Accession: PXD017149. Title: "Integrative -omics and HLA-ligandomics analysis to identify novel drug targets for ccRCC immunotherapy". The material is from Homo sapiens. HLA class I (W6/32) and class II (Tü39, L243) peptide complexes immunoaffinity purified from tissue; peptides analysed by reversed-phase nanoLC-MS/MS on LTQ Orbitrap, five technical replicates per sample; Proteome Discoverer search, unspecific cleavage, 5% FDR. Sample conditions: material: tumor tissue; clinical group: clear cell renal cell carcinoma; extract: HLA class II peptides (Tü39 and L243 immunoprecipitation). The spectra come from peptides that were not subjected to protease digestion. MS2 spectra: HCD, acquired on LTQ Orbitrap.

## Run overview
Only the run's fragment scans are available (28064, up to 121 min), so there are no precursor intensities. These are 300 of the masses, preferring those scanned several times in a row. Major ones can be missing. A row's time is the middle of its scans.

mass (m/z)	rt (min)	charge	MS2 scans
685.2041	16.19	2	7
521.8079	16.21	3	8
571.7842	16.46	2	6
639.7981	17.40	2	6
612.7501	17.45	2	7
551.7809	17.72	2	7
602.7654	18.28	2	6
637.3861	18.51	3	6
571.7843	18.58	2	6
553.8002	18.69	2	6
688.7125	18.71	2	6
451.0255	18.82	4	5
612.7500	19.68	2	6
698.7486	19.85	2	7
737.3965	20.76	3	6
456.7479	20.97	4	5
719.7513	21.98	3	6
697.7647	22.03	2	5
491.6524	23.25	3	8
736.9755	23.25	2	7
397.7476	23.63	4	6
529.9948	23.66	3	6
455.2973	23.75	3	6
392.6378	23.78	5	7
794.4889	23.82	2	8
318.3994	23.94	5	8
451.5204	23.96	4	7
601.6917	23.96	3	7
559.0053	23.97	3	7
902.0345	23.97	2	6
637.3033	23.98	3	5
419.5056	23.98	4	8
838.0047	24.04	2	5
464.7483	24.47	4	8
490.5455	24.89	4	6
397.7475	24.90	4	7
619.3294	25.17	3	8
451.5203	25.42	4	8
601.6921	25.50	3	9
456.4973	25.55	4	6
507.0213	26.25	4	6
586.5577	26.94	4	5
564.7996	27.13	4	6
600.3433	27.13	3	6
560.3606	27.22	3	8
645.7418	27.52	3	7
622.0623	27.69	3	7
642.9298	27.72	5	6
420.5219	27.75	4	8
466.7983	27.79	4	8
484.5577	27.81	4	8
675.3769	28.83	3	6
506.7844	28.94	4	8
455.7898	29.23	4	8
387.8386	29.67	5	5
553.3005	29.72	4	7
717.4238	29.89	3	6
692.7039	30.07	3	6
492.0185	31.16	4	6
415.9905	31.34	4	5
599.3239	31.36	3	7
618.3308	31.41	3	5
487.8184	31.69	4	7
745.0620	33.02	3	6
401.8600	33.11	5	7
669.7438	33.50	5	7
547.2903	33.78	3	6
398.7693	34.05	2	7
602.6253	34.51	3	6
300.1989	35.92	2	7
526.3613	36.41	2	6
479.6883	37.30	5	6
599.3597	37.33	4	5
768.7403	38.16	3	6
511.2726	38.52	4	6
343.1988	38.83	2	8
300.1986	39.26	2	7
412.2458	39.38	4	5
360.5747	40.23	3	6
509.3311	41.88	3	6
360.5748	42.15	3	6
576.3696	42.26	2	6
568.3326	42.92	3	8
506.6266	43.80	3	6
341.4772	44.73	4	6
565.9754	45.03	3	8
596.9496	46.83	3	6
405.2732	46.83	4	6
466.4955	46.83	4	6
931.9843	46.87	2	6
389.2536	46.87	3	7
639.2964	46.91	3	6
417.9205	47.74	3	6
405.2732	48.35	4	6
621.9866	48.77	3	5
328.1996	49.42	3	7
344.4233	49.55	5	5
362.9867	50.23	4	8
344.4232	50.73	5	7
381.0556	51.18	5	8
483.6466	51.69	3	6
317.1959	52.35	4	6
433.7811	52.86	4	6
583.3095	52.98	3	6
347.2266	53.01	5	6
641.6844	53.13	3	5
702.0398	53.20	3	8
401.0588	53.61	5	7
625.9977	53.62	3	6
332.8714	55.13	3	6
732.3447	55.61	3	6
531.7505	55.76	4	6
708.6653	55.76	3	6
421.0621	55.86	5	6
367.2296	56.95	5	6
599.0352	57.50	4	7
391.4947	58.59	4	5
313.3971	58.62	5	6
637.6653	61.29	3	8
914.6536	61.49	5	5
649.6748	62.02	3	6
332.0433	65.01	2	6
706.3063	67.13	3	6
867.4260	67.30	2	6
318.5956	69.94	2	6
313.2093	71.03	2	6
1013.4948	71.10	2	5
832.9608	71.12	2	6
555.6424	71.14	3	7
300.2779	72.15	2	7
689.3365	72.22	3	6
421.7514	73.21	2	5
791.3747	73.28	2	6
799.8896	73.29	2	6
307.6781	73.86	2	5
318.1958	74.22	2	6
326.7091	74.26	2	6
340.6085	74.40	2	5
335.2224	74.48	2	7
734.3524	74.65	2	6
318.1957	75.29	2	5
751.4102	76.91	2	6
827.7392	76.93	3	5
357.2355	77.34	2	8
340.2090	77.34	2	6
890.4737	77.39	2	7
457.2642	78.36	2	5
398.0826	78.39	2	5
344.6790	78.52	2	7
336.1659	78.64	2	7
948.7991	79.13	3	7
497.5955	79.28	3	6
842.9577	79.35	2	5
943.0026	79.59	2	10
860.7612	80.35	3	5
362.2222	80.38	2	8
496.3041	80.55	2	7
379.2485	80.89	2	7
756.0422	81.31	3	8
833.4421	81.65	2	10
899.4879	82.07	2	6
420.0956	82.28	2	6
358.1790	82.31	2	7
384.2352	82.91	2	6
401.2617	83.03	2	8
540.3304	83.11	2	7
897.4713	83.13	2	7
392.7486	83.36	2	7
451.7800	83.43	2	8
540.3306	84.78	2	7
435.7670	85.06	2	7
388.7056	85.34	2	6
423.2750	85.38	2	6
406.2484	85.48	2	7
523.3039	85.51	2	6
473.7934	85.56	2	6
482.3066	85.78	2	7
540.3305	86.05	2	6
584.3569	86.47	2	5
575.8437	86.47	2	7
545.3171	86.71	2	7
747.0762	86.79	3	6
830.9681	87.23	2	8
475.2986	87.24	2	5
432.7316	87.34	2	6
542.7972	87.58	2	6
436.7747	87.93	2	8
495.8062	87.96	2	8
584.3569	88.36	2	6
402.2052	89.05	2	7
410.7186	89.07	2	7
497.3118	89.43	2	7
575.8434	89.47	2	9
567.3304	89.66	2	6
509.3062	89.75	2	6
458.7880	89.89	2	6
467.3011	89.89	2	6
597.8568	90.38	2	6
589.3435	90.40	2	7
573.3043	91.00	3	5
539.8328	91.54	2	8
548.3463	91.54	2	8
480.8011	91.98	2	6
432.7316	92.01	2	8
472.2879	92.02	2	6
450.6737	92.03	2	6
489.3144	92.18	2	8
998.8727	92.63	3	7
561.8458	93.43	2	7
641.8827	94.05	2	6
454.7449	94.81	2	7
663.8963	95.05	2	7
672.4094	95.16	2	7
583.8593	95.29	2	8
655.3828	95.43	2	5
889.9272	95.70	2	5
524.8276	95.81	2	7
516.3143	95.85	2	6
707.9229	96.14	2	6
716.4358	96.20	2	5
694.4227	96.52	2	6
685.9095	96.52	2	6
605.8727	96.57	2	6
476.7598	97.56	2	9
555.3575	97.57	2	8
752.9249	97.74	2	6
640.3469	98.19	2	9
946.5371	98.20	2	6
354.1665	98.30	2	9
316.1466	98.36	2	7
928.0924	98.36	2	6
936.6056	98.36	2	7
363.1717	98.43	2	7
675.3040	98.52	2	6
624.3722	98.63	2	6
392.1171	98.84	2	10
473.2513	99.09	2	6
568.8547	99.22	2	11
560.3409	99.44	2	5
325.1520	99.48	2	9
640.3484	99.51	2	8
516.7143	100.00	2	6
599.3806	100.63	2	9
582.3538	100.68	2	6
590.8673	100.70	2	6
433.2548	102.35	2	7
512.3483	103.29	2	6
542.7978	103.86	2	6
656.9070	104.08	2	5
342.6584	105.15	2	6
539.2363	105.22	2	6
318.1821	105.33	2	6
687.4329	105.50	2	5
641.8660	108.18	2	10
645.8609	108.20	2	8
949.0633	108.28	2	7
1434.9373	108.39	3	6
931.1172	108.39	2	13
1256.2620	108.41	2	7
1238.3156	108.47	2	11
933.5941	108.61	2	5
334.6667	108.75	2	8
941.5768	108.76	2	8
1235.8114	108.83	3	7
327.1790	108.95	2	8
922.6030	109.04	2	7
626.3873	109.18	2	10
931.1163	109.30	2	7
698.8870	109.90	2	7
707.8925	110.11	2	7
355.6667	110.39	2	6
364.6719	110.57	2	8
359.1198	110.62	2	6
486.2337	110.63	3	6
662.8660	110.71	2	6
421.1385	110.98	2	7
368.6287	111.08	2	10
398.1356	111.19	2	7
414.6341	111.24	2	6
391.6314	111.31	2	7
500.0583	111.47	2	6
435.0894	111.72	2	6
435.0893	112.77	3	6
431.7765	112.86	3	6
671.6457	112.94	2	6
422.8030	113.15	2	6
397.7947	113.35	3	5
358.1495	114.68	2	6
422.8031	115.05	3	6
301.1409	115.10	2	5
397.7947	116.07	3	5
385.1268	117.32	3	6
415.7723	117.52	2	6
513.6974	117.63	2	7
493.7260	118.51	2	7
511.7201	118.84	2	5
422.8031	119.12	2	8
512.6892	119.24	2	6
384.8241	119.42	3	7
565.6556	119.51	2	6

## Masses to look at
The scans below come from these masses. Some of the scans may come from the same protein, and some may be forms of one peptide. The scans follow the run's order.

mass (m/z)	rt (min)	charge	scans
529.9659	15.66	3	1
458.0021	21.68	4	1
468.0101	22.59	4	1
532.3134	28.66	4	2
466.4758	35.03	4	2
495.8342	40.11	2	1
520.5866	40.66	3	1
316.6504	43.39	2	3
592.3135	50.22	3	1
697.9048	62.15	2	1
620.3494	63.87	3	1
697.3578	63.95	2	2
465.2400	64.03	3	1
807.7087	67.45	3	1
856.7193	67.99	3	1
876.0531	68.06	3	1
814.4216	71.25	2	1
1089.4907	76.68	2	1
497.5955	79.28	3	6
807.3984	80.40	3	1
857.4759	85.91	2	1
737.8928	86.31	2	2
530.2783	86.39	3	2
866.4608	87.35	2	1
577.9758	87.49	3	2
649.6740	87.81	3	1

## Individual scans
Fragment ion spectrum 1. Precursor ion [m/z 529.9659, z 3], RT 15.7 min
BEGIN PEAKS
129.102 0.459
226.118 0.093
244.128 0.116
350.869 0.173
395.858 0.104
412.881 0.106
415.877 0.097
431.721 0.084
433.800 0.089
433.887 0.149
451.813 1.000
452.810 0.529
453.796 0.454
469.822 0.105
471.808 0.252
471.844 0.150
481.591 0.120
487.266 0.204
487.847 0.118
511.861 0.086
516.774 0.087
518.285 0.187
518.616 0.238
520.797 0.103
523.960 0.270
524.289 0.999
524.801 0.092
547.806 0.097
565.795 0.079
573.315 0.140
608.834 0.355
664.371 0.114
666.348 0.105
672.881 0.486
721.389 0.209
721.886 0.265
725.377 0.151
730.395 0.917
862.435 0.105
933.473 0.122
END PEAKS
Top candidate: KDKAIVAHNRHGNK 99%
What each peak is:
129.102  y1-H2O+
226.118  b2-H2O+
244.128  b2+
431.721  y7++
487.266  y13+++
516.774  y9++
523.960  precursor-H2O+++
524.289  precursor-NH3+++
573.315  y10++
608.834  y11++
664.371  b12++
672.881  y12++
721.389  b13++
721.886  y13-NH3++
725.377  y6+
730.395  y13++
862.435  y7+
933.473  y8+

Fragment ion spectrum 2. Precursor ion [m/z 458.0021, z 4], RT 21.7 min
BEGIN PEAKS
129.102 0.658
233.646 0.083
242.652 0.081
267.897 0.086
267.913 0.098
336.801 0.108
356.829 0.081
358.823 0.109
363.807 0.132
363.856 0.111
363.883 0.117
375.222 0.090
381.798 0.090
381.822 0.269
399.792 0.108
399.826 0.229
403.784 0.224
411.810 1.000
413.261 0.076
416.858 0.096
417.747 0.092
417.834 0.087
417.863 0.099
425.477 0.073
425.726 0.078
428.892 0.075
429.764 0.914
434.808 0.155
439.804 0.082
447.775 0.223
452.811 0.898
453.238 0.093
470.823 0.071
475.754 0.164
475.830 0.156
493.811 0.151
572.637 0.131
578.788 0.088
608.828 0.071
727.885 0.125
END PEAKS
Top candidate: RQKAEADKNDKAVKDL 90%
What each peak is:
233.646  b4-H2O++
242.652  b4++
375.222  y3+
413.261  b3+
428.892  b11+++
578.788  b10++
608.828  y11++
727.885  b13++

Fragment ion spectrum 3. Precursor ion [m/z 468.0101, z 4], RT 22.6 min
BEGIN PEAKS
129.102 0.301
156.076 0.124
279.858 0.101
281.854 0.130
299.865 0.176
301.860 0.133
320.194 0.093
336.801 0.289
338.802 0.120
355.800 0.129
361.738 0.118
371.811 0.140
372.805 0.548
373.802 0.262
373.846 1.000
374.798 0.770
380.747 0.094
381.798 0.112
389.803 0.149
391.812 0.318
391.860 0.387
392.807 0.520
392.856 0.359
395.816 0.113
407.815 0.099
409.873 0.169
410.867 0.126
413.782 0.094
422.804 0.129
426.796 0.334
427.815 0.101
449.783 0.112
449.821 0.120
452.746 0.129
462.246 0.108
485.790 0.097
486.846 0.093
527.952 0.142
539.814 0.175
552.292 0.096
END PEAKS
Top candidate: (pyro)-QKDKAIVAHNRHGNKAV 40%; other 60%
What each peak is:
552.292  y10++

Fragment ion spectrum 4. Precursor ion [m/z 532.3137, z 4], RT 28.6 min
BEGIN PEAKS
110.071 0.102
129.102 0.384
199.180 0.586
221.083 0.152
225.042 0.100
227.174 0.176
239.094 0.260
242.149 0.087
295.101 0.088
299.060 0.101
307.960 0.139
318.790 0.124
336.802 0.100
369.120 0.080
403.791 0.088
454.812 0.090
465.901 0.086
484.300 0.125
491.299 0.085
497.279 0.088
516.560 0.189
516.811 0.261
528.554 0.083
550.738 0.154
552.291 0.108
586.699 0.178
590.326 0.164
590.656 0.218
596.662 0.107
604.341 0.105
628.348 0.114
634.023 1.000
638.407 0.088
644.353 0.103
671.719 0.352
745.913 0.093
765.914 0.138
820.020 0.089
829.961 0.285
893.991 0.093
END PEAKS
Top candidate: IIIQKDKAIVAHNRHGNKA 90%
What each peak is:
110.071  Imm-H
199.180  a2+
227.174  b2+
242.149  internal-IQ
552.291  y10++
634.023  y17+++
644.353  y12++
671.719  y18+++
765.914  y14++
829.961  y15++
893.991  y16++

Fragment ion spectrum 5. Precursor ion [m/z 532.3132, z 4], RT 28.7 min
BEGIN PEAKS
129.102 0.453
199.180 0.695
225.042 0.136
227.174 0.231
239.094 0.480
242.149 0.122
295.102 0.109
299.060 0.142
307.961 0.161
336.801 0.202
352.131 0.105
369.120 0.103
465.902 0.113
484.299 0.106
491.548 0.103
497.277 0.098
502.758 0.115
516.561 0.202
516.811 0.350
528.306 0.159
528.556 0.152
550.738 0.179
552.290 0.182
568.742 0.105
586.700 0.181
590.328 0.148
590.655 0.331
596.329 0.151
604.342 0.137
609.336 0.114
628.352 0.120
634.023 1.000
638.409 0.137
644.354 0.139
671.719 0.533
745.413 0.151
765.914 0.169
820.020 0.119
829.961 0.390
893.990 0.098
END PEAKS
Same precursor as scan 4 and at about the same time. Recurring here: scan 4's b2+, y10++, y12++, y14++, y15++, y16++, y17+++ and y18+++.
Top candidate: IIIQKDKAIVAHNRHGNKA 90%
What each peak is:
199.180  a2+
227.174  b2+
242.149  internal-IQ
502.758  y9++
552.290  y10++
596.329  y16+++
634.023  y17+++
644.354  y12++
671.719  y18+++
765.914  y14++
829.961  y15++
893.990  y16++

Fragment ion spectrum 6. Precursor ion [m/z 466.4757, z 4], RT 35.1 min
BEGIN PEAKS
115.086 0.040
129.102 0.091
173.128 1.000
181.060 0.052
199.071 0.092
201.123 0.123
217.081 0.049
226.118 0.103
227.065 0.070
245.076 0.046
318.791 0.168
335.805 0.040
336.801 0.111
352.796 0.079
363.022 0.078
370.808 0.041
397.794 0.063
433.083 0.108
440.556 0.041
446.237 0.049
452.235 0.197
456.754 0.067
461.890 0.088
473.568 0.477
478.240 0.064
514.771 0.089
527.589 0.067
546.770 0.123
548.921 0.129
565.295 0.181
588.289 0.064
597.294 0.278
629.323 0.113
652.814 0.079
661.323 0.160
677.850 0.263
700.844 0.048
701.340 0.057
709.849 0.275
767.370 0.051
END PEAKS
Top candidate: SLEDPQTHSNRIYRM(ox) 99%
What each peak is:
173.128  a2+
201.123  b2+
217.081  internal-ED-CO
226.118  internal-PQ
227.065  internal-ED-H2O
245.076  internal-ED
473.568  y11+++
478.240  y7++
514.771  y8-CH4SO++
546.770  y8++
565.295  y9-CH4SO++
588.289  y9-H2O++
597.294  y9++
629.323  y10-CH4SO++
652.814  y10-NH3++
661.323  y10++
677.850  y11-CH4SO++
700.844  y11-H2O++
701.340  y11-NH3++
709.849  y11++

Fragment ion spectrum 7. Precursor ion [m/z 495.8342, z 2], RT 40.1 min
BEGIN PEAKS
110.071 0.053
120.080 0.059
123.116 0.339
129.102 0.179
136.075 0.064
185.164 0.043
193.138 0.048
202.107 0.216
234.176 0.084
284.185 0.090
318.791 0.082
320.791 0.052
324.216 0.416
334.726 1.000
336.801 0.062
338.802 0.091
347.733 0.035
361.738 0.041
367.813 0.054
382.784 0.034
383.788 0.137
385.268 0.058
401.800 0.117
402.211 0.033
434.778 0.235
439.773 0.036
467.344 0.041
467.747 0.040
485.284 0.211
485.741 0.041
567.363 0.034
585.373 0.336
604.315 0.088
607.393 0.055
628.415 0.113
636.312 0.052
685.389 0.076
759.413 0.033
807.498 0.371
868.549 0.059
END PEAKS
Top candidate: unassigned

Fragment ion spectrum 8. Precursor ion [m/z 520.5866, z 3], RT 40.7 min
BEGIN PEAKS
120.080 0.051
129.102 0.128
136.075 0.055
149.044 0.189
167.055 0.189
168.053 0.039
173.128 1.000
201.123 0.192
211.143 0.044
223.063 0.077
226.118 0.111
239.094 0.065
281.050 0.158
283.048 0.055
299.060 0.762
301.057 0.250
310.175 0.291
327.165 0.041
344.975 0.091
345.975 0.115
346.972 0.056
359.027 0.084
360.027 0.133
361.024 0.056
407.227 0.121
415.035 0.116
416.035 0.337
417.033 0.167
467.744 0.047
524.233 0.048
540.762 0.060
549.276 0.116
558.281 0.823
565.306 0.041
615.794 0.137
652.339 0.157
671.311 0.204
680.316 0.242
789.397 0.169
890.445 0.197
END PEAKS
Top candidate: SLEDPQTHSNRIY 99%
What each peak is:
136.075  Imm-Y
173.128  a2+
201.123  b2+
226.118  internal-PQ
327.165  internal-PQT
524.233  b5-H2O+
549.276  y9-H2O++
558.281  y9++
565.306  y4+
615.794  y10++
652.339  y5+
671.311  y11-H2O++
680.316  y11++
789.397  y6+
890.445  y7+

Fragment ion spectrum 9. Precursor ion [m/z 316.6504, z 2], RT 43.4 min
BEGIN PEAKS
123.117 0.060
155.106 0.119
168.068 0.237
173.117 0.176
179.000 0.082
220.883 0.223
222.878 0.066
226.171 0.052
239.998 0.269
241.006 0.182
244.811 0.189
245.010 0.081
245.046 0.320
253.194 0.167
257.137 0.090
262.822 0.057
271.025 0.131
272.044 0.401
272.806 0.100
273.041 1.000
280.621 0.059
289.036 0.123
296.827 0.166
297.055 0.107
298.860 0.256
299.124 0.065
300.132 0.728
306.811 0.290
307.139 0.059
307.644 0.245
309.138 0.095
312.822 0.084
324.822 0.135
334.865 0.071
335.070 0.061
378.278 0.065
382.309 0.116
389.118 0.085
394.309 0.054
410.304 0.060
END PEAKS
Top candidate: no reliable match

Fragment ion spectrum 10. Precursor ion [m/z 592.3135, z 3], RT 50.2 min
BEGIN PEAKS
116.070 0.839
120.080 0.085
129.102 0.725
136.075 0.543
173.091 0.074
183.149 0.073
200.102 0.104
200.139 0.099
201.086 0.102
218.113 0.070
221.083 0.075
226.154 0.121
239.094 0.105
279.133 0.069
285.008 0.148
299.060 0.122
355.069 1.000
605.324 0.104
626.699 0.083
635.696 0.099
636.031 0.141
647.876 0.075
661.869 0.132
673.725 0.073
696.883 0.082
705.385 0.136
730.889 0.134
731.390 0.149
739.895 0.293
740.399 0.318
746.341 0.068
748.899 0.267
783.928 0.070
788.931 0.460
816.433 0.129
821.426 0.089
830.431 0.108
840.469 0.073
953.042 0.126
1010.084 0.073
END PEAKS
Top candidate: LAKFHVDRNQLSSYP 90%
What each peak is:
116.070  y1+
120.080  Imm-F
136.075  Imm-Y
200.139  internal-AK
279.133  y2+
605.324  b10++
661.869  b11++
705.385  b12++
739.895  b13-H2O++
740.399  b13-H2O++ isotope
748.899  b13++
821.426  b14-H2O++
830.431  b14++

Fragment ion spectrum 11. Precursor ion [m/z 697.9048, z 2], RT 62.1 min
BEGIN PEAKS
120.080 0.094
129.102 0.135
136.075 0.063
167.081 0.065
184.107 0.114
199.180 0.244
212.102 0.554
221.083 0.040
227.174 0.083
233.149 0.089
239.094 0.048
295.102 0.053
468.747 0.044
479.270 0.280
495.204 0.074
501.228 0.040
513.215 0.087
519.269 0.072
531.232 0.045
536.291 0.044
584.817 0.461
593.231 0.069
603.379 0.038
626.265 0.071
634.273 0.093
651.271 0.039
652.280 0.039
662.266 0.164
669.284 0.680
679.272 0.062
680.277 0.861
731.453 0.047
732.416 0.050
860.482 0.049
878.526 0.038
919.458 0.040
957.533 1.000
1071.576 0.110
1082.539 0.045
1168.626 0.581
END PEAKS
Top candidate: IIPNPQERTLTL 99%
What each peak is:
184.107  internal-PN-CO
199.180  a2+
212.102  internal-PN
227.174  b2+
233.149  y2+
479.270  y8++
536.291  y9++
584.817  y10++
603.379  y5+
732.416  y6+
860.482  y7+
957.533  y8+
1071.576  y9+
1168.626  y10+

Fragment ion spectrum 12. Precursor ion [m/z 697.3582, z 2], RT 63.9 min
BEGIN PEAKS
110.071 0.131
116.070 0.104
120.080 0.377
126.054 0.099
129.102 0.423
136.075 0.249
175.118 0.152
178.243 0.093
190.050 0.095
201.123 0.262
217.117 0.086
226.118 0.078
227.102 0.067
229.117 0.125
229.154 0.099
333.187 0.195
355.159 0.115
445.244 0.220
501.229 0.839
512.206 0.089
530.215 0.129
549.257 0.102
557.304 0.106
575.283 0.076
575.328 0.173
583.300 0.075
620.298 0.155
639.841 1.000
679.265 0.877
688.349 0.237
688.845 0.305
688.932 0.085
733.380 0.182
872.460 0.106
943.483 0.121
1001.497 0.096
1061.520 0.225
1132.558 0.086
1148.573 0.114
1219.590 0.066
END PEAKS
Top candidate: DIFERIASEASR 99%
What each peak is:
120.080  Imm-F
175.118  y1+
201.123  a2+
229.117  b2+
333.187  y3+
445.244  y8++
549.257  y5+
583.300  y10++
620.298  y6+
639.841  y11++
688.349  precursor-H2O++
688.845  precursor-NH3++
733.380  y7+
872.460  y8-NH3+
1001.497  y9-NH3+
1061.520  b9+
1132.558  b10+
1148.573  y10-NH3+
1219.590  b11+

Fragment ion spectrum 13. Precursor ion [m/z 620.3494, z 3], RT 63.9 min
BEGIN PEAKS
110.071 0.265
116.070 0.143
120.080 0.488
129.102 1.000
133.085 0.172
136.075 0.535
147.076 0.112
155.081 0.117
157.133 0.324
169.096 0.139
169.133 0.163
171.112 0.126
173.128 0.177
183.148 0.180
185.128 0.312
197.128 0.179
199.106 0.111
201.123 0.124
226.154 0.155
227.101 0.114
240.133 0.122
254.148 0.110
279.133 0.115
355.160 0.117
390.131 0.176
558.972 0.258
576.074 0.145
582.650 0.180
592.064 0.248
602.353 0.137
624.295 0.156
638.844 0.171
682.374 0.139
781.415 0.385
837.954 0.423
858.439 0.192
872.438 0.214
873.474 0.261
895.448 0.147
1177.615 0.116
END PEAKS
Top candidate: IAIGDLVKSTLGPKGM(ox)DK 90%
What each peak is:
129.102  y1-H2O+
157.133  a2+
185.128  b2+
558.972  y16+++
582.650  y17+++
638.844  y12++
781.415  y15++
837.954  y16++
873.474  y17++
1177.615  y11+

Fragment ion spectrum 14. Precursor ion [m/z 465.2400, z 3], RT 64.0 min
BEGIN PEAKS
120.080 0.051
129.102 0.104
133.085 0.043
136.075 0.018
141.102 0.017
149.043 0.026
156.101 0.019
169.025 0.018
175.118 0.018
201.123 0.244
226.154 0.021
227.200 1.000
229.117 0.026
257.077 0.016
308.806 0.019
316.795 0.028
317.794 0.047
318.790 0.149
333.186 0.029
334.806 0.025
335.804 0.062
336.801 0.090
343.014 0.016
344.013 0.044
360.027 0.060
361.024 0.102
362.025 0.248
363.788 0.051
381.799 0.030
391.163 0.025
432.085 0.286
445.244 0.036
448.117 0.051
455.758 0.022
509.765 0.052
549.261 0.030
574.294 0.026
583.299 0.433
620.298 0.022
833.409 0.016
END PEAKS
Same neutral mass as scan 12, in a different charge state and at about the same time. The peaks in common include that scan's b2+, y1+, y3+, y5+, y6+, y8++ and y10++.
Top candidate: DIFERIASEASR 99%
What each peak is:
120.080  Imm-F
175.118  y1+
201.123  a2+
229.117  b2+
333.186  y3+
445.244  y8++
509.765  y9++
549.261  y5+
574.294  y10-H2O++
583.299  y10++
620.298  y6+

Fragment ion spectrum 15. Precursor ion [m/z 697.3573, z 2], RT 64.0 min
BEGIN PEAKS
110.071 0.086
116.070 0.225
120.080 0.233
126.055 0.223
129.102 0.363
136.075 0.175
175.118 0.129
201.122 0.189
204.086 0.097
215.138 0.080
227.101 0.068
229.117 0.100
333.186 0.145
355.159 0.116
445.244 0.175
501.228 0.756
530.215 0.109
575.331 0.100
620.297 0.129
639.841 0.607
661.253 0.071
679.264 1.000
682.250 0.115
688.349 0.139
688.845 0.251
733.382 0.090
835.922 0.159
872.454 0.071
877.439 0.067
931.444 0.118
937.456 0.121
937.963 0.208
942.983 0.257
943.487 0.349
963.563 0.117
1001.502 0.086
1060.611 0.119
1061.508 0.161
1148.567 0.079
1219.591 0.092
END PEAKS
The same precursor as scan 12 and at about the same time. Shared peaks include scan 12's b2+, b11+, y1+, y3+, y6+, y7+, y8++ and y11++.
Top candidate: DIFERIASEASR 99%
What each peak is:
120.080  Imm-F
175.118  y1+
201.122  a2+
229.117  b2+
333.186  y3+
445.244  y8++
620.297  y6+
639.841  y11++
688.349  precursor-H2O++
688.845  precursor-NH3++
733.382  y7+
872.454  y8-NH3+
1001.502  y9-NH3+
1148.567  y10-NH3+
1219.591  b11+

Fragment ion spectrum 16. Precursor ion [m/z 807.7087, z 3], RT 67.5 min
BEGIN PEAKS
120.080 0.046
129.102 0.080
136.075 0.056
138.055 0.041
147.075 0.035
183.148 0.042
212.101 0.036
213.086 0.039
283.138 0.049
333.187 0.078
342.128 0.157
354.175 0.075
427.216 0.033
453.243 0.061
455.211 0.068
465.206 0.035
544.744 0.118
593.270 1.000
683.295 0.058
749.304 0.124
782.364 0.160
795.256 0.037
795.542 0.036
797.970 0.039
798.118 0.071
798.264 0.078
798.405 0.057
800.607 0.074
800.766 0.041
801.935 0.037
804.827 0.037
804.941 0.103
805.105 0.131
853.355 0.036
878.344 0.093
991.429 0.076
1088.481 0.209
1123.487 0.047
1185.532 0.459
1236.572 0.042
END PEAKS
Top candidate: AEEPNAAVPDEIPPLEGDEDASR 90%
What each peak is:
212.101  internal-PN
213.086  internal-PD
283.138  internal-PNA
333.187  y3+
342.128  internal-PDE
354.175  internal-PNAA
453.243  internal-PNAAV
455.211  internal-PDEI
544.744  y10++
593.270  y11++
683.295  b7+
749.304  y7+
782.364  b8+
878.344  y8+
991.429  y9+
1088.481  y10+
1123.487  b11+
1185.532  y11+
1236.572  b12+

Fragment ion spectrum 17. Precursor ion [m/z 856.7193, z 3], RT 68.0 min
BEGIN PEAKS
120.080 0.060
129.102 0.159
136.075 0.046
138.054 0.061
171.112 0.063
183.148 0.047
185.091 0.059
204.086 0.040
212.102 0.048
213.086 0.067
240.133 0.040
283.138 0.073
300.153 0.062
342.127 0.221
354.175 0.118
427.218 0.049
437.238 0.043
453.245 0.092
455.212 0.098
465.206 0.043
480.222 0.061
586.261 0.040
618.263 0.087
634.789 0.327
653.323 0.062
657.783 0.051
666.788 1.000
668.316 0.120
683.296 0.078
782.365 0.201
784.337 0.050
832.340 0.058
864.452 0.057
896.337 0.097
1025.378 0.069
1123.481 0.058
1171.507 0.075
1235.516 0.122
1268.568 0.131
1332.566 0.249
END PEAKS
Relative to scan 16, this peptide measures about 147.03 Da heavier. Shared peaks include scan 16's b7+, b8+ and b11+. Shifted by that mass, divided by the ion's charge: scan 16's y3+ to 480.222 (y4+ here), y7+ to 896.337 (y8+ here), y8+ to 1025.378 (y9+ here), y10+ to 1235.516 (y11+ here), y10++ to 618.263 (y11++ here).
Top candidate: AEEPNAAVPDEIPPLEGDEDASRM(ox) 90%
What each peak is:
171.112  internal-AV
185.091  internal-PD-CO
212.102  internal-PN
213.086  internal-PD
283.138  internal-PNA
300.153  internal-LEG
342.127  internal-PDE
354.175  internal-PNAA
437.238  internal-EIPP
453.245  internal-PNAAV
455.212  internal-PDEI
480.222  y4+
586.261  y11-CH4SO++
618.263  y11++
634.789  y12-CH4SO++
657.783  y12-H2O++
666.788  y12++
683.296  b7+
782.365  b8+
832.340  y8-CH4SO+
896.337  y8+
1025.378  y9+
1123.481  b11+
1235.516  y11+
1268.568  y12-CH4SO+
1332.566  y12+

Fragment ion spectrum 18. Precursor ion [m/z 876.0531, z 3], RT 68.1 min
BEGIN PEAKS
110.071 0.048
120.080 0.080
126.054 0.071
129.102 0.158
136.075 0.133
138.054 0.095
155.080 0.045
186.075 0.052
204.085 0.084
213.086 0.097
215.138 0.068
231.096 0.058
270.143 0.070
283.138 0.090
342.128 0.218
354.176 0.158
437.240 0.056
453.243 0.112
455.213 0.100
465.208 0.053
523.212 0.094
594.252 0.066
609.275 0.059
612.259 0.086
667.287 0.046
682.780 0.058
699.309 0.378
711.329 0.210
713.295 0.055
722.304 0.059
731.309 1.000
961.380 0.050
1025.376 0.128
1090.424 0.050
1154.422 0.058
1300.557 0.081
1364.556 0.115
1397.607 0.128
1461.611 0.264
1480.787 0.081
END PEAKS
Top candidate: EEPNAAVPDEIPPLEGDEDASRM(ox)E 90%
What each peak is:
213.086  internal-PD
231.096  a2+
283.138  internal-PNA
342.128  internal-PDE
354.176  internal-PNAA
437.240  internal-EIPP
453.243  internal-PNAAV
455.213  internal-PDEI
523.212  b5-H2O+
594.252  b6-H2O+
612.259  b6+
682.780  y12++
699.309  y13-CH4SO++
711.329  b7+
722.304  y13-H2O++
731.309  y13++
961.380  y9-CH4SO+
1025.376  y9+
1090.424  y10-CH4SO+
1154.422  y10+
1300.557  y12-CH4SO+
1364.556  y12+
1397.607  y13-CH4SO+
1461.611  y13+

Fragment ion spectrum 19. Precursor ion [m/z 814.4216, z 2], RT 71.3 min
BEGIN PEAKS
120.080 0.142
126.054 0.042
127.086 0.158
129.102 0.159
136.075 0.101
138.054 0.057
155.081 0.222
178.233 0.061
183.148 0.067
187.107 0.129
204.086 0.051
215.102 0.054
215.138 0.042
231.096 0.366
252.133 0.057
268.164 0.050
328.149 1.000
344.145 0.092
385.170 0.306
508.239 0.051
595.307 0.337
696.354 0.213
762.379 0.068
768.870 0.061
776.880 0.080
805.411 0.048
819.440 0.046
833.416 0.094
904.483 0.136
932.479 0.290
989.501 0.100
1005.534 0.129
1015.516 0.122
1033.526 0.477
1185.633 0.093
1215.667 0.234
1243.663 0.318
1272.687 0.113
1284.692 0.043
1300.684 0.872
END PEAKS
Top candidate: DVEVYRAVTPLGPPD 99%
What each peak is:
127.086  internal-GP-CO
136.075  Imm-Y
155.081  internal-GP
187.107  a2+
215.102  b2+
231.096  y2+
252.133  internal-GPP
268.164  internal-PLG
328.149  y3+
344.145  b3+
385.170  y4+
595.307  y6+
696.354  y7+
762.379  b6+
805.411  precursor-H2O++
833.416  b7+
904.483  a8+
932.479  b8+
1005.534  y10-NH3+
1015.516  b9-H2O+
1033.526  b9+
1185.633  y11+
1215.667  a11+
1243.663  b11+
1272.687  a12+
1284.692  y12+
1300.684  b12+

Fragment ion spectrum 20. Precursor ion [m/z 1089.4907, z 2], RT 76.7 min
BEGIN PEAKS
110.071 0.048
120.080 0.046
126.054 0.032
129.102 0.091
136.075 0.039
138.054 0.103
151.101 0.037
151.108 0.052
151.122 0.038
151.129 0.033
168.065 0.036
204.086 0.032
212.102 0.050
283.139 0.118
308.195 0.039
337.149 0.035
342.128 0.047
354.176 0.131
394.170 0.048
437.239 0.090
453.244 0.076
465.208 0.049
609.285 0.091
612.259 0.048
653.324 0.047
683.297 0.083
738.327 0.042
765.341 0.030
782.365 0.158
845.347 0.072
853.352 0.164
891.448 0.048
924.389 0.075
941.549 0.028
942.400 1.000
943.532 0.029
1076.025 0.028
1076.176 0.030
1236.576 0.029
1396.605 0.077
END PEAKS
Compared with scan 16, the neutral mass is about 243.14 Da lighter. Recurring here: that scan's b7+, b8+ and b12+. Shifted by that mass: that scan's y10+ to 845.347 (y8+ here), y11+ to 942.400 (y9+ here).
Top candidate: AEEPNAAVPDEIPPLEGDEDA 90%
What each peak is:
212.102  internal-PN
283.139  internal-PNA
308.195  internal-IPP
342.128  internal-PDE
354.176  internal-PNAA
437.239  internal-EIPP
453.244  internal-PNAAV
609.285  internal-PPLEGD
612.259  b6+
683.297  b7+
765.341  b8-NH3+
782.365  b8+
845.347  y8+
924.389  y9-H2O+
942.400  y9+
1236.576  b12+
1396.605  y13+

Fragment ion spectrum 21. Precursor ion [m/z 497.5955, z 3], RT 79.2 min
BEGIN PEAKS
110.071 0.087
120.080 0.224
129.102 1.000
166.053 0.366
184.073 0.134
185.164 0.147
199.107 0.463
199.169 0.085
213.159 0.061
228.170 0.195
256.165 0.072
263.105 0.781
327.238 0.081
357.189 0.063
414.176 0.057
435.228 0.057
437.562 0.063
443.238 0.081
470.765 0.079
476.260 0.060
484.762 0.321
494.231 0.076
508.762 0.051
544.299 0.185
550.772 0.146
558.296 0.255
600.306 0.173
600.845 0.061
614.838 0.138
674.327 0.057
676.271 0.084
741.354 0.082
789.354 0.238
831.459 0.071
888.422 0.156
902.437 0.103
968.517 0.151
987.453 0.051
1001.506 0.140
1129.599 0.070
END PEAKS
Top candidate: VKVLDFEHFLPM(ox) 99%
What each peak is:
110.071  Imm-H
120.080  Imm-F
166.053  y1+
185.164  internal-VL-CO
199.107  y2-CH4SO+
213.159  internal-VL
228.170  b2+
263.105  y2+
327.238  b3+
414.176  internal-FEH
476.260  precursor-CH4SO+++
484.762  b8++
558.296  b9++
614.838  b10++
789.354  y6+
831.459  b7+
968.517  b8+
987.453  y8-CH4SO+

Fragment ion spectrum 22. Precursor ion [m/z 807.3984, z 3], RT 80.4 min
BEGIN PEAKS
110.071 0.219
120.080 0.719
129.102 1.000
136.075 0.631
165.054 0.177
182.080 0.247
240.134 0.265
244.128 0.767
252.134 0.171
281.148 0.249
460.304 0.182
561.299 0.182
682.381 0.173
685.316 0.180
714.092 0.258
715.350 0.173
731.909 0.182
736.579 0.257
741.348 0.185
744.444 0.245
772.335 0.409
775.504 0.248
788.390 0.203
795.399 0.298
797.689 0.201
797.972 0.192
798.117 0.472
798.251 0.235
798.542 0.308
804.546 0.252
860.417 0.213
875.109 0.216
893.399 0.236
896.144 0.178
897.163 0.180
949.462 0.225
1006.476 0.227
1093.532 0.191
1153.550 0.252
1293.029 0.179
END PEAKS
Top candidate: FPYGHLSFGFM(ox)QDLQQKVVY 90%
What each peak is:
110.071  Imm-H
120.080  Imm-F
136.075  Imm-Y
182.080  y1+
281.148  y2+
715.350  b6+
772.335  b13++
949.462  b8+
1006.476  b9+
1153.550  b10+

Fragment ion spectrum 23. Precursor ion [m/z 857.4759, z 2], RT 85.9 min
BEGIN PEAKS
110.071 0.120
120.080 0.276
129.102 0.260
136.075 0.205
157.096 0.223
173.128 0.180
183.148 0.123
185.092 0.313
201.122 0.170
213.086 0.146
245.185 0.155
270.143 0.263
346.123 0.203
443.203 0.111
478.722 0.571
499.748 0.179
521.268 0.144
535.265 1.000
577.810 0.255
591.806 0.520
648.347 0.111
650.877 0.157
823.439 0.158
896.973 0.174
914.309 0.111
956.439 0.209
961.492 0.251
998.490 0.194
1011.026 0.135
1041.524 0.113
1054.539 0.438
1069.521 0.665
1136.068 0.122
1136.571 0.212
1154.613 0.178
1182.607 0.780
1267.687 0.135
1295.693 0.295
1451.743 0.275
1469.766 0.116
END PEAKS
Top candidate: LPSARTDEQALLSSIL 90%
What each peak is:
157.096  internal-PS-CO
173.128  internal-LS-CO
183.148  a2+
185.092  internal-PS
201.122  internal-LS
245.185  y2+
346.123  internal-TDE
499.748  b9++
535.265  b10++
591.806  b11++
648.347  b12++
998.490  b9+
1041.524  a10+
1069.521  b10+
1154.613  a11+
1182.607  b11+
1267.687  a12+
1295.693  b12+
1451.743  b14-H2O+
1469.766  b14+

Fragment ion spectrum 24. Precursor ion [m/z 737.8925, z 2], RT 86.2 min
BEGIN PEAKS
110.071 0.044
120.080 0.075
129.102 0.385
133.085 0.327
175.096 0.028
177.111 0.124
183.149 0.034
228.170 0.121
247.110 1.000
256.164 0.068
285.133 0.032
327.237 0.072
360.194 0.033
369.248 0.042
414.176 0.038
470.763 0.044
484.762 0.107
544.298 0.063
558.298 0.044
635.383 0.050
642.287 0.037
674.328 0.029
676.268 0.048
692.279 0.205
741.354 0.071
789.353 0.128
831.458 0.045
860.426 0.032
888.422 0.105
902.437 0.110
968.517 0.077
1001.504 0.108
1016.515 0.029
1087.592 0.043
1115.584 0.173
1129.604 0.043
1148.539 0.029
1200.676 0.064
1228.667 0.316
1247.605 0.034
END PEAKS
Relative to scan 21, this peptide measures about 15.99 Da lighter. Shared peaks include that scan's b2+, b3+, b7+, b8+, b8++ and b9++. Moved by the same mass: scan 21's y2+ to 247.110.
Top candidate: VKVLDFEHFLPM 99%
What each peak is:
110.071  Imm-H
120.080  Imm-F
228.170  b2+
247.110  y2+
285.133  internal-HF
327.237  b3+
360.194  y3+
414.176  internal-FEH
484.762  b8++
558.298  b9++
831.458  b7+
968.517  b8+
1087.592  a9+
1115.584  b9+
1148.539  y9+
1200.676  a10+
1228.667  b10+
1247.605  y10+

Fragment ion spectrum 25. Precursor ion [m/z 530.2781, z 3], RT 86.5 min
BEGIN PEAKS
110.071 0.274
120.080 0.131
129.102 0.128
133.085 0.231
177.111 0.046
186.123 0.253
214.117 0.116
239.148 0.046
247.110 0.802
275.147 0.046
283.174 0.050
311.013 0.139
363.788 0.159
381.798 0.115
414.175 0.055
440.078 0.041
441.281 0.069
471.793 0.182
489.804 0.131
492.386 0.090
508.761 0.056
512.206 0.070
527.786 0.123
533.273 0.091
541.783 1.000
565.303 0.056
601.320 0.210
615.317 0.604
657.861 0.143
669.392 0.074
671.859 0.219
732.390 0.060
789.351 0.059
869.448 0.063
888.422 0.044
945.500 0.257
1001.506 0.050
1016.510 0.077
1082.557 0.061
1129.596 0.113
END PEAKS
Relative to scan 24, the neutral mass is about 114.04 Da heavier. Shared peaks include scan 24's y2+. Shifted by that mass, divided by the ion's charge: that scan's b3+ to 441.281 (b4+ here), b7+ to 945.500 (b8+ here), b8+ to 1082.557 (b9+ here), b8++ to 541.783 (b9++ here), b9++ to 615.317 (b10++ here).
Top candidate: NVKVLDFEHFLPM 99%
What each peak is:
110.071  Imm-H
120.080  Imm-F
186.123  a2+
214.117  b2+
247.110  y2+
414.175  internal-FEH
441.281  b4+
533.273  b9-NH3++
541.783  b9++
615.317  b10++
669.392  b6+
671.859  b11++
945.500  b8+
1082.557  b9+

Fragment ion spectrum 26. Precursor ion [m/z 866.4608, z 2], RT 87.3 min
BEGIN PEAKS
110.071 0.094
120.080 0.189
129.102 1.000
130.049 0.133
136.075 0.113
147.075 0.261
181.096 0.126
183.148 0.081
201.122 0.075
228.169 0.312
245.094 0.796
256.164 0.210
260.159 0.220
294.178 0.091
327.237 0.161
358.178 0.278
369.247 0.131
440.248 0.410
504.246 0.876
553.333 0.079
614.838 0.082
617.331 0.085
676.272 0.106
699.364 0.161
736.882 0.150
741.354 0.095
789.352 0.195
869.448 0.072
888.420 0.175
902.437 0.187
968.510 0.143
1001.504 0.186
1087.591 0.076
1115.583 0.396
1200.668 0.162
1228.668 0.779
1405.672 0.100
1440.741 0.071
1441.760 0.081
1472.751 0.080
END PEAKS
Relative to scan 21, the neutral mass is about 241.14 Da heavier. Recurring here: scan 21's b2+, b3+, b8+ and b10++. Moved by the same mass: scan 21's y2+ to 504.246 (y4+ here).
Top candidate: VKVLDFEHFLPM(ox)LQ 98%
What each peak is:
110.071  Imm-H
120.080  Imm-F
130.049  y1-NH3+
147.075  y1+
228.169  b2+
245.094  internal-PM(ox)
260.159  y2+
327.237  b3+
358.178  internal-LPM(ox)
440.248  y4-CH4SO+
504.246  y4+
553.333  y5-CH4SO+
614.838  b10++
617.331  y5+
736.882  b12++
968.510  b8+
1087.591  a9+
1115.583  b9+
1200.668  a10+
1228.668  b10+
1405.672  y11+
1440.741  y12-CH4SO+
1472.751  b12+

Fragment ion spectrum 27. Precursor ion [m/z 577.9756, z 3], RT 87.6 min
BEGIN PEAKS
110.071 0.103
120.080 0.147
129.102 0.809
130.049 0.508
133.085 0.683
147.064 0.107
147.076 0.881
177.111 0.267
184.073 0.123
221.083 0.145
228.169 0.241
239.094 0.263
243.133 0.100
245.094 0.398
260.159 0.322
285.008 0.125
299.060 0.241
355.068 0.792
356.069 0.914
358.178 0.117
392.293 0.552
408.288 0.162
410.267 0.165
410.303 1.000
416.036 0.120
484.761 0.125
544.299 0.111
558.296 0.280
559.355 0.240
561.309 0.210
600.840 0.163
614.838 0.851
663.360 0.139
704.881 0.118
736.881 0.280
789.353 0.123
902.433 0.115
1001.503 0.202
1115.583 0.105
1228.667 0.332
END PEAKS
Same neutral mass as scan 26, in a different charge state and at about the same time. Shared peaks include that scan's b2+, b9+, b10+, b10++, b12++, y1+ and y2+.
Top candidate: VKVLDFEHFLPM(ox)LQ 99%
What each peak is:
110.071  Imm-H
120.080  Imm-F
130.049  y1-NH3+
147.076  y1+
228.169  b2+
243.133  y2-NH3+
260.159  y2+
358.178  internal-LPM(ox)
484.761  b8++
558.296  b9++
614.838  b10++
663.360  b11++
736.881  b12++
1115.583  b9+
1228.667  b10+

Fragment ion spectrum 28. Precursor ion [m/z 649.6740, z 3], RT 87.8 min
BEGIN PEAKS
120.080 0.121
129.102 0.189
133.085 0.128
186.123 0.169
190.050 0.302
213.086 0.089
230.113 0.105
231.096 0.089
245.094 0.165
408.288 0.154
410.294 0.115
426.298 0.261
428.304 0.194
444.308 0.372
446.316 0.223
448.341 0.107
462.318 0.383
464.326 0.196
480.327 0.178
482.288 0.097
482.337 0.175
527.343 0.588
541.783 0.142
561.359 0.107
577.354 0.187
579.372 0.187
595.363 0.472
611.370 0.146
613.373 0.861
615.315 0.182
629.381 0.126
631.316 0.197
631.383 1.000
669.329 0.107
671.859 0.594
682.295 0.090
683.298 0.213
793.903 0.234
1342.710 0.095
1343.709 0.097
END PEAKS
Against scan 25, this peptide measures about 358.19 Da heavier. The peaks in common include that scan's b9++, b10++ and b11++.
Top candidate: NVKVLDFEHFLPM(ox)LQT 90%
What each peak is:
120.080  Imm-F
186.123  a2+
230.113  y2-H2O+
231.096  y2-NH3+
541.783  b9++
615.315  b10++
671.859  b11++
793.903  b13++
1342.710  b11+
1343.709  b11+ isotope

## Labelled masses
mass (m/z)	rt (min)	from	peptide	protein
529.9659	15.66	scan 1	KDKAIVAHNRHGNK	PECAM1
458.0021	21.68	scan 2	RQKAEADKNDKAVKDL	HSP90AB1 (or a close relative)
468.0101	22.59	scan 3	(pyro)-QKDKAIVAHNRHGNKAV (only a guess)	PECAM1, if the peptide is right
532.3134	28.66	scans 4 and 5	IIIQKDKAIVAHNRHGNKA	PECAM1
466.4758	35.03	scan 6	SLEDPQTHSNRIYRM(ox)	HSP90AB1
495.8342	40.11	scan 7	unknown	-
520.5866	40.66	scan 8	SLEDPQTHSNRIY	HSP90AB1
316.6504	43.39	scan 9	unknown	-
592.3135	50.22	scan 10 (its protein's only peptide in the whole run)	LAKFHVDRNQLSSYP	CHAD (rests on one peptide)
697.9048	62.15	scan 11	IIPNPQERTLTL	HSP90AB1
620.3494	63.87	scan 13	IAIGDLVKSTLGPKGM(ox)DK	CCT2
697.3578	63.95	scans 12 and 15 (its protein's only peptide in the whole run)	DIFERIASEASR	H2BC1 (or a close relative) (rests on one peptide)
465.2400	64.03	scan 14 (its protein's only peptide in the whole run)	DIFERIASEASR	H2BC1 (or a close relative) (rests on one peptide)
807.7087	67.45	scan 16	AEEPNAAVPDEIPPLEGDEDASR	HSP90AB1
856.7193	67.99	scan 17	AEEPNAAVPDEIPPLEGDEDASRM(ox)	HSP90AB1
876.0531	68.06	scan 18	EEPNAAVPDEIPPLEGDEDASRM(ox)E	HSP90AB1
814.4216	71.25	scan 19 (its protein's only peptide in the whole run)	DVEVYRAVTPLGPPD	HLA-DQB1 (rests on one peptide)
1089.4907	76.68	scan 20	AEEPNAAVPDEIPPLEGDEDA	HSP90AB1
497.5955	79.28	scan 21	VKVLDFEHFLPM(ox)	MYL6
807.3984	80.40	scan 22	FPYGHLSFGFM(ox)QDLQQKVVY	CD68
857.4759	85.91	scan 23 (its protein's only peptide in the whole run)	LPSARTDEQALLSSIL	LAMTOR1 (rests on one peptide)
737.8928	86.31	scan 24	VKVLDFEHFLPM	MYL6
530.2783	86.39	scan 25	NVKVLDFEHFLPM	MYL6
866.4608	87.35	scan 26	VKVLDFEHFLPM(ox)LQ	MYL6
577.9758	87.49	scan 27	VKVLDFEHFLPM(ox)LQ	MYL6
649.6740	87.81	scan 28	NVKVLDFEHFLPM(ox)LQT	MYL6

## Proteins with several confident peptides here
- Scans 1, 4 and 5: 2 peptides of Platelet endothelial cell adhesion molecule (PECAM1, P16284). These scans cover residues 270-288 of its 738 residues. Scan 3 may belong here too.
- Scans 2, 6, 8, 11, 16, 17, 18 and 20: 8 peptides of Heat shock protein HSP 90-beta (HSP90AB1, P08238). These scans cover residues 75-86, 639-654, 669-683 and 697-721 of its 724 residues. 1 of the peptides could also come from a close relative.
- Scans 21, 24, 25, 26, 27 and 28: 4 peptides of Myosin light polypeptide 6 (MYL6, P60660). These scans cover residues 61-76 of its 151 residues.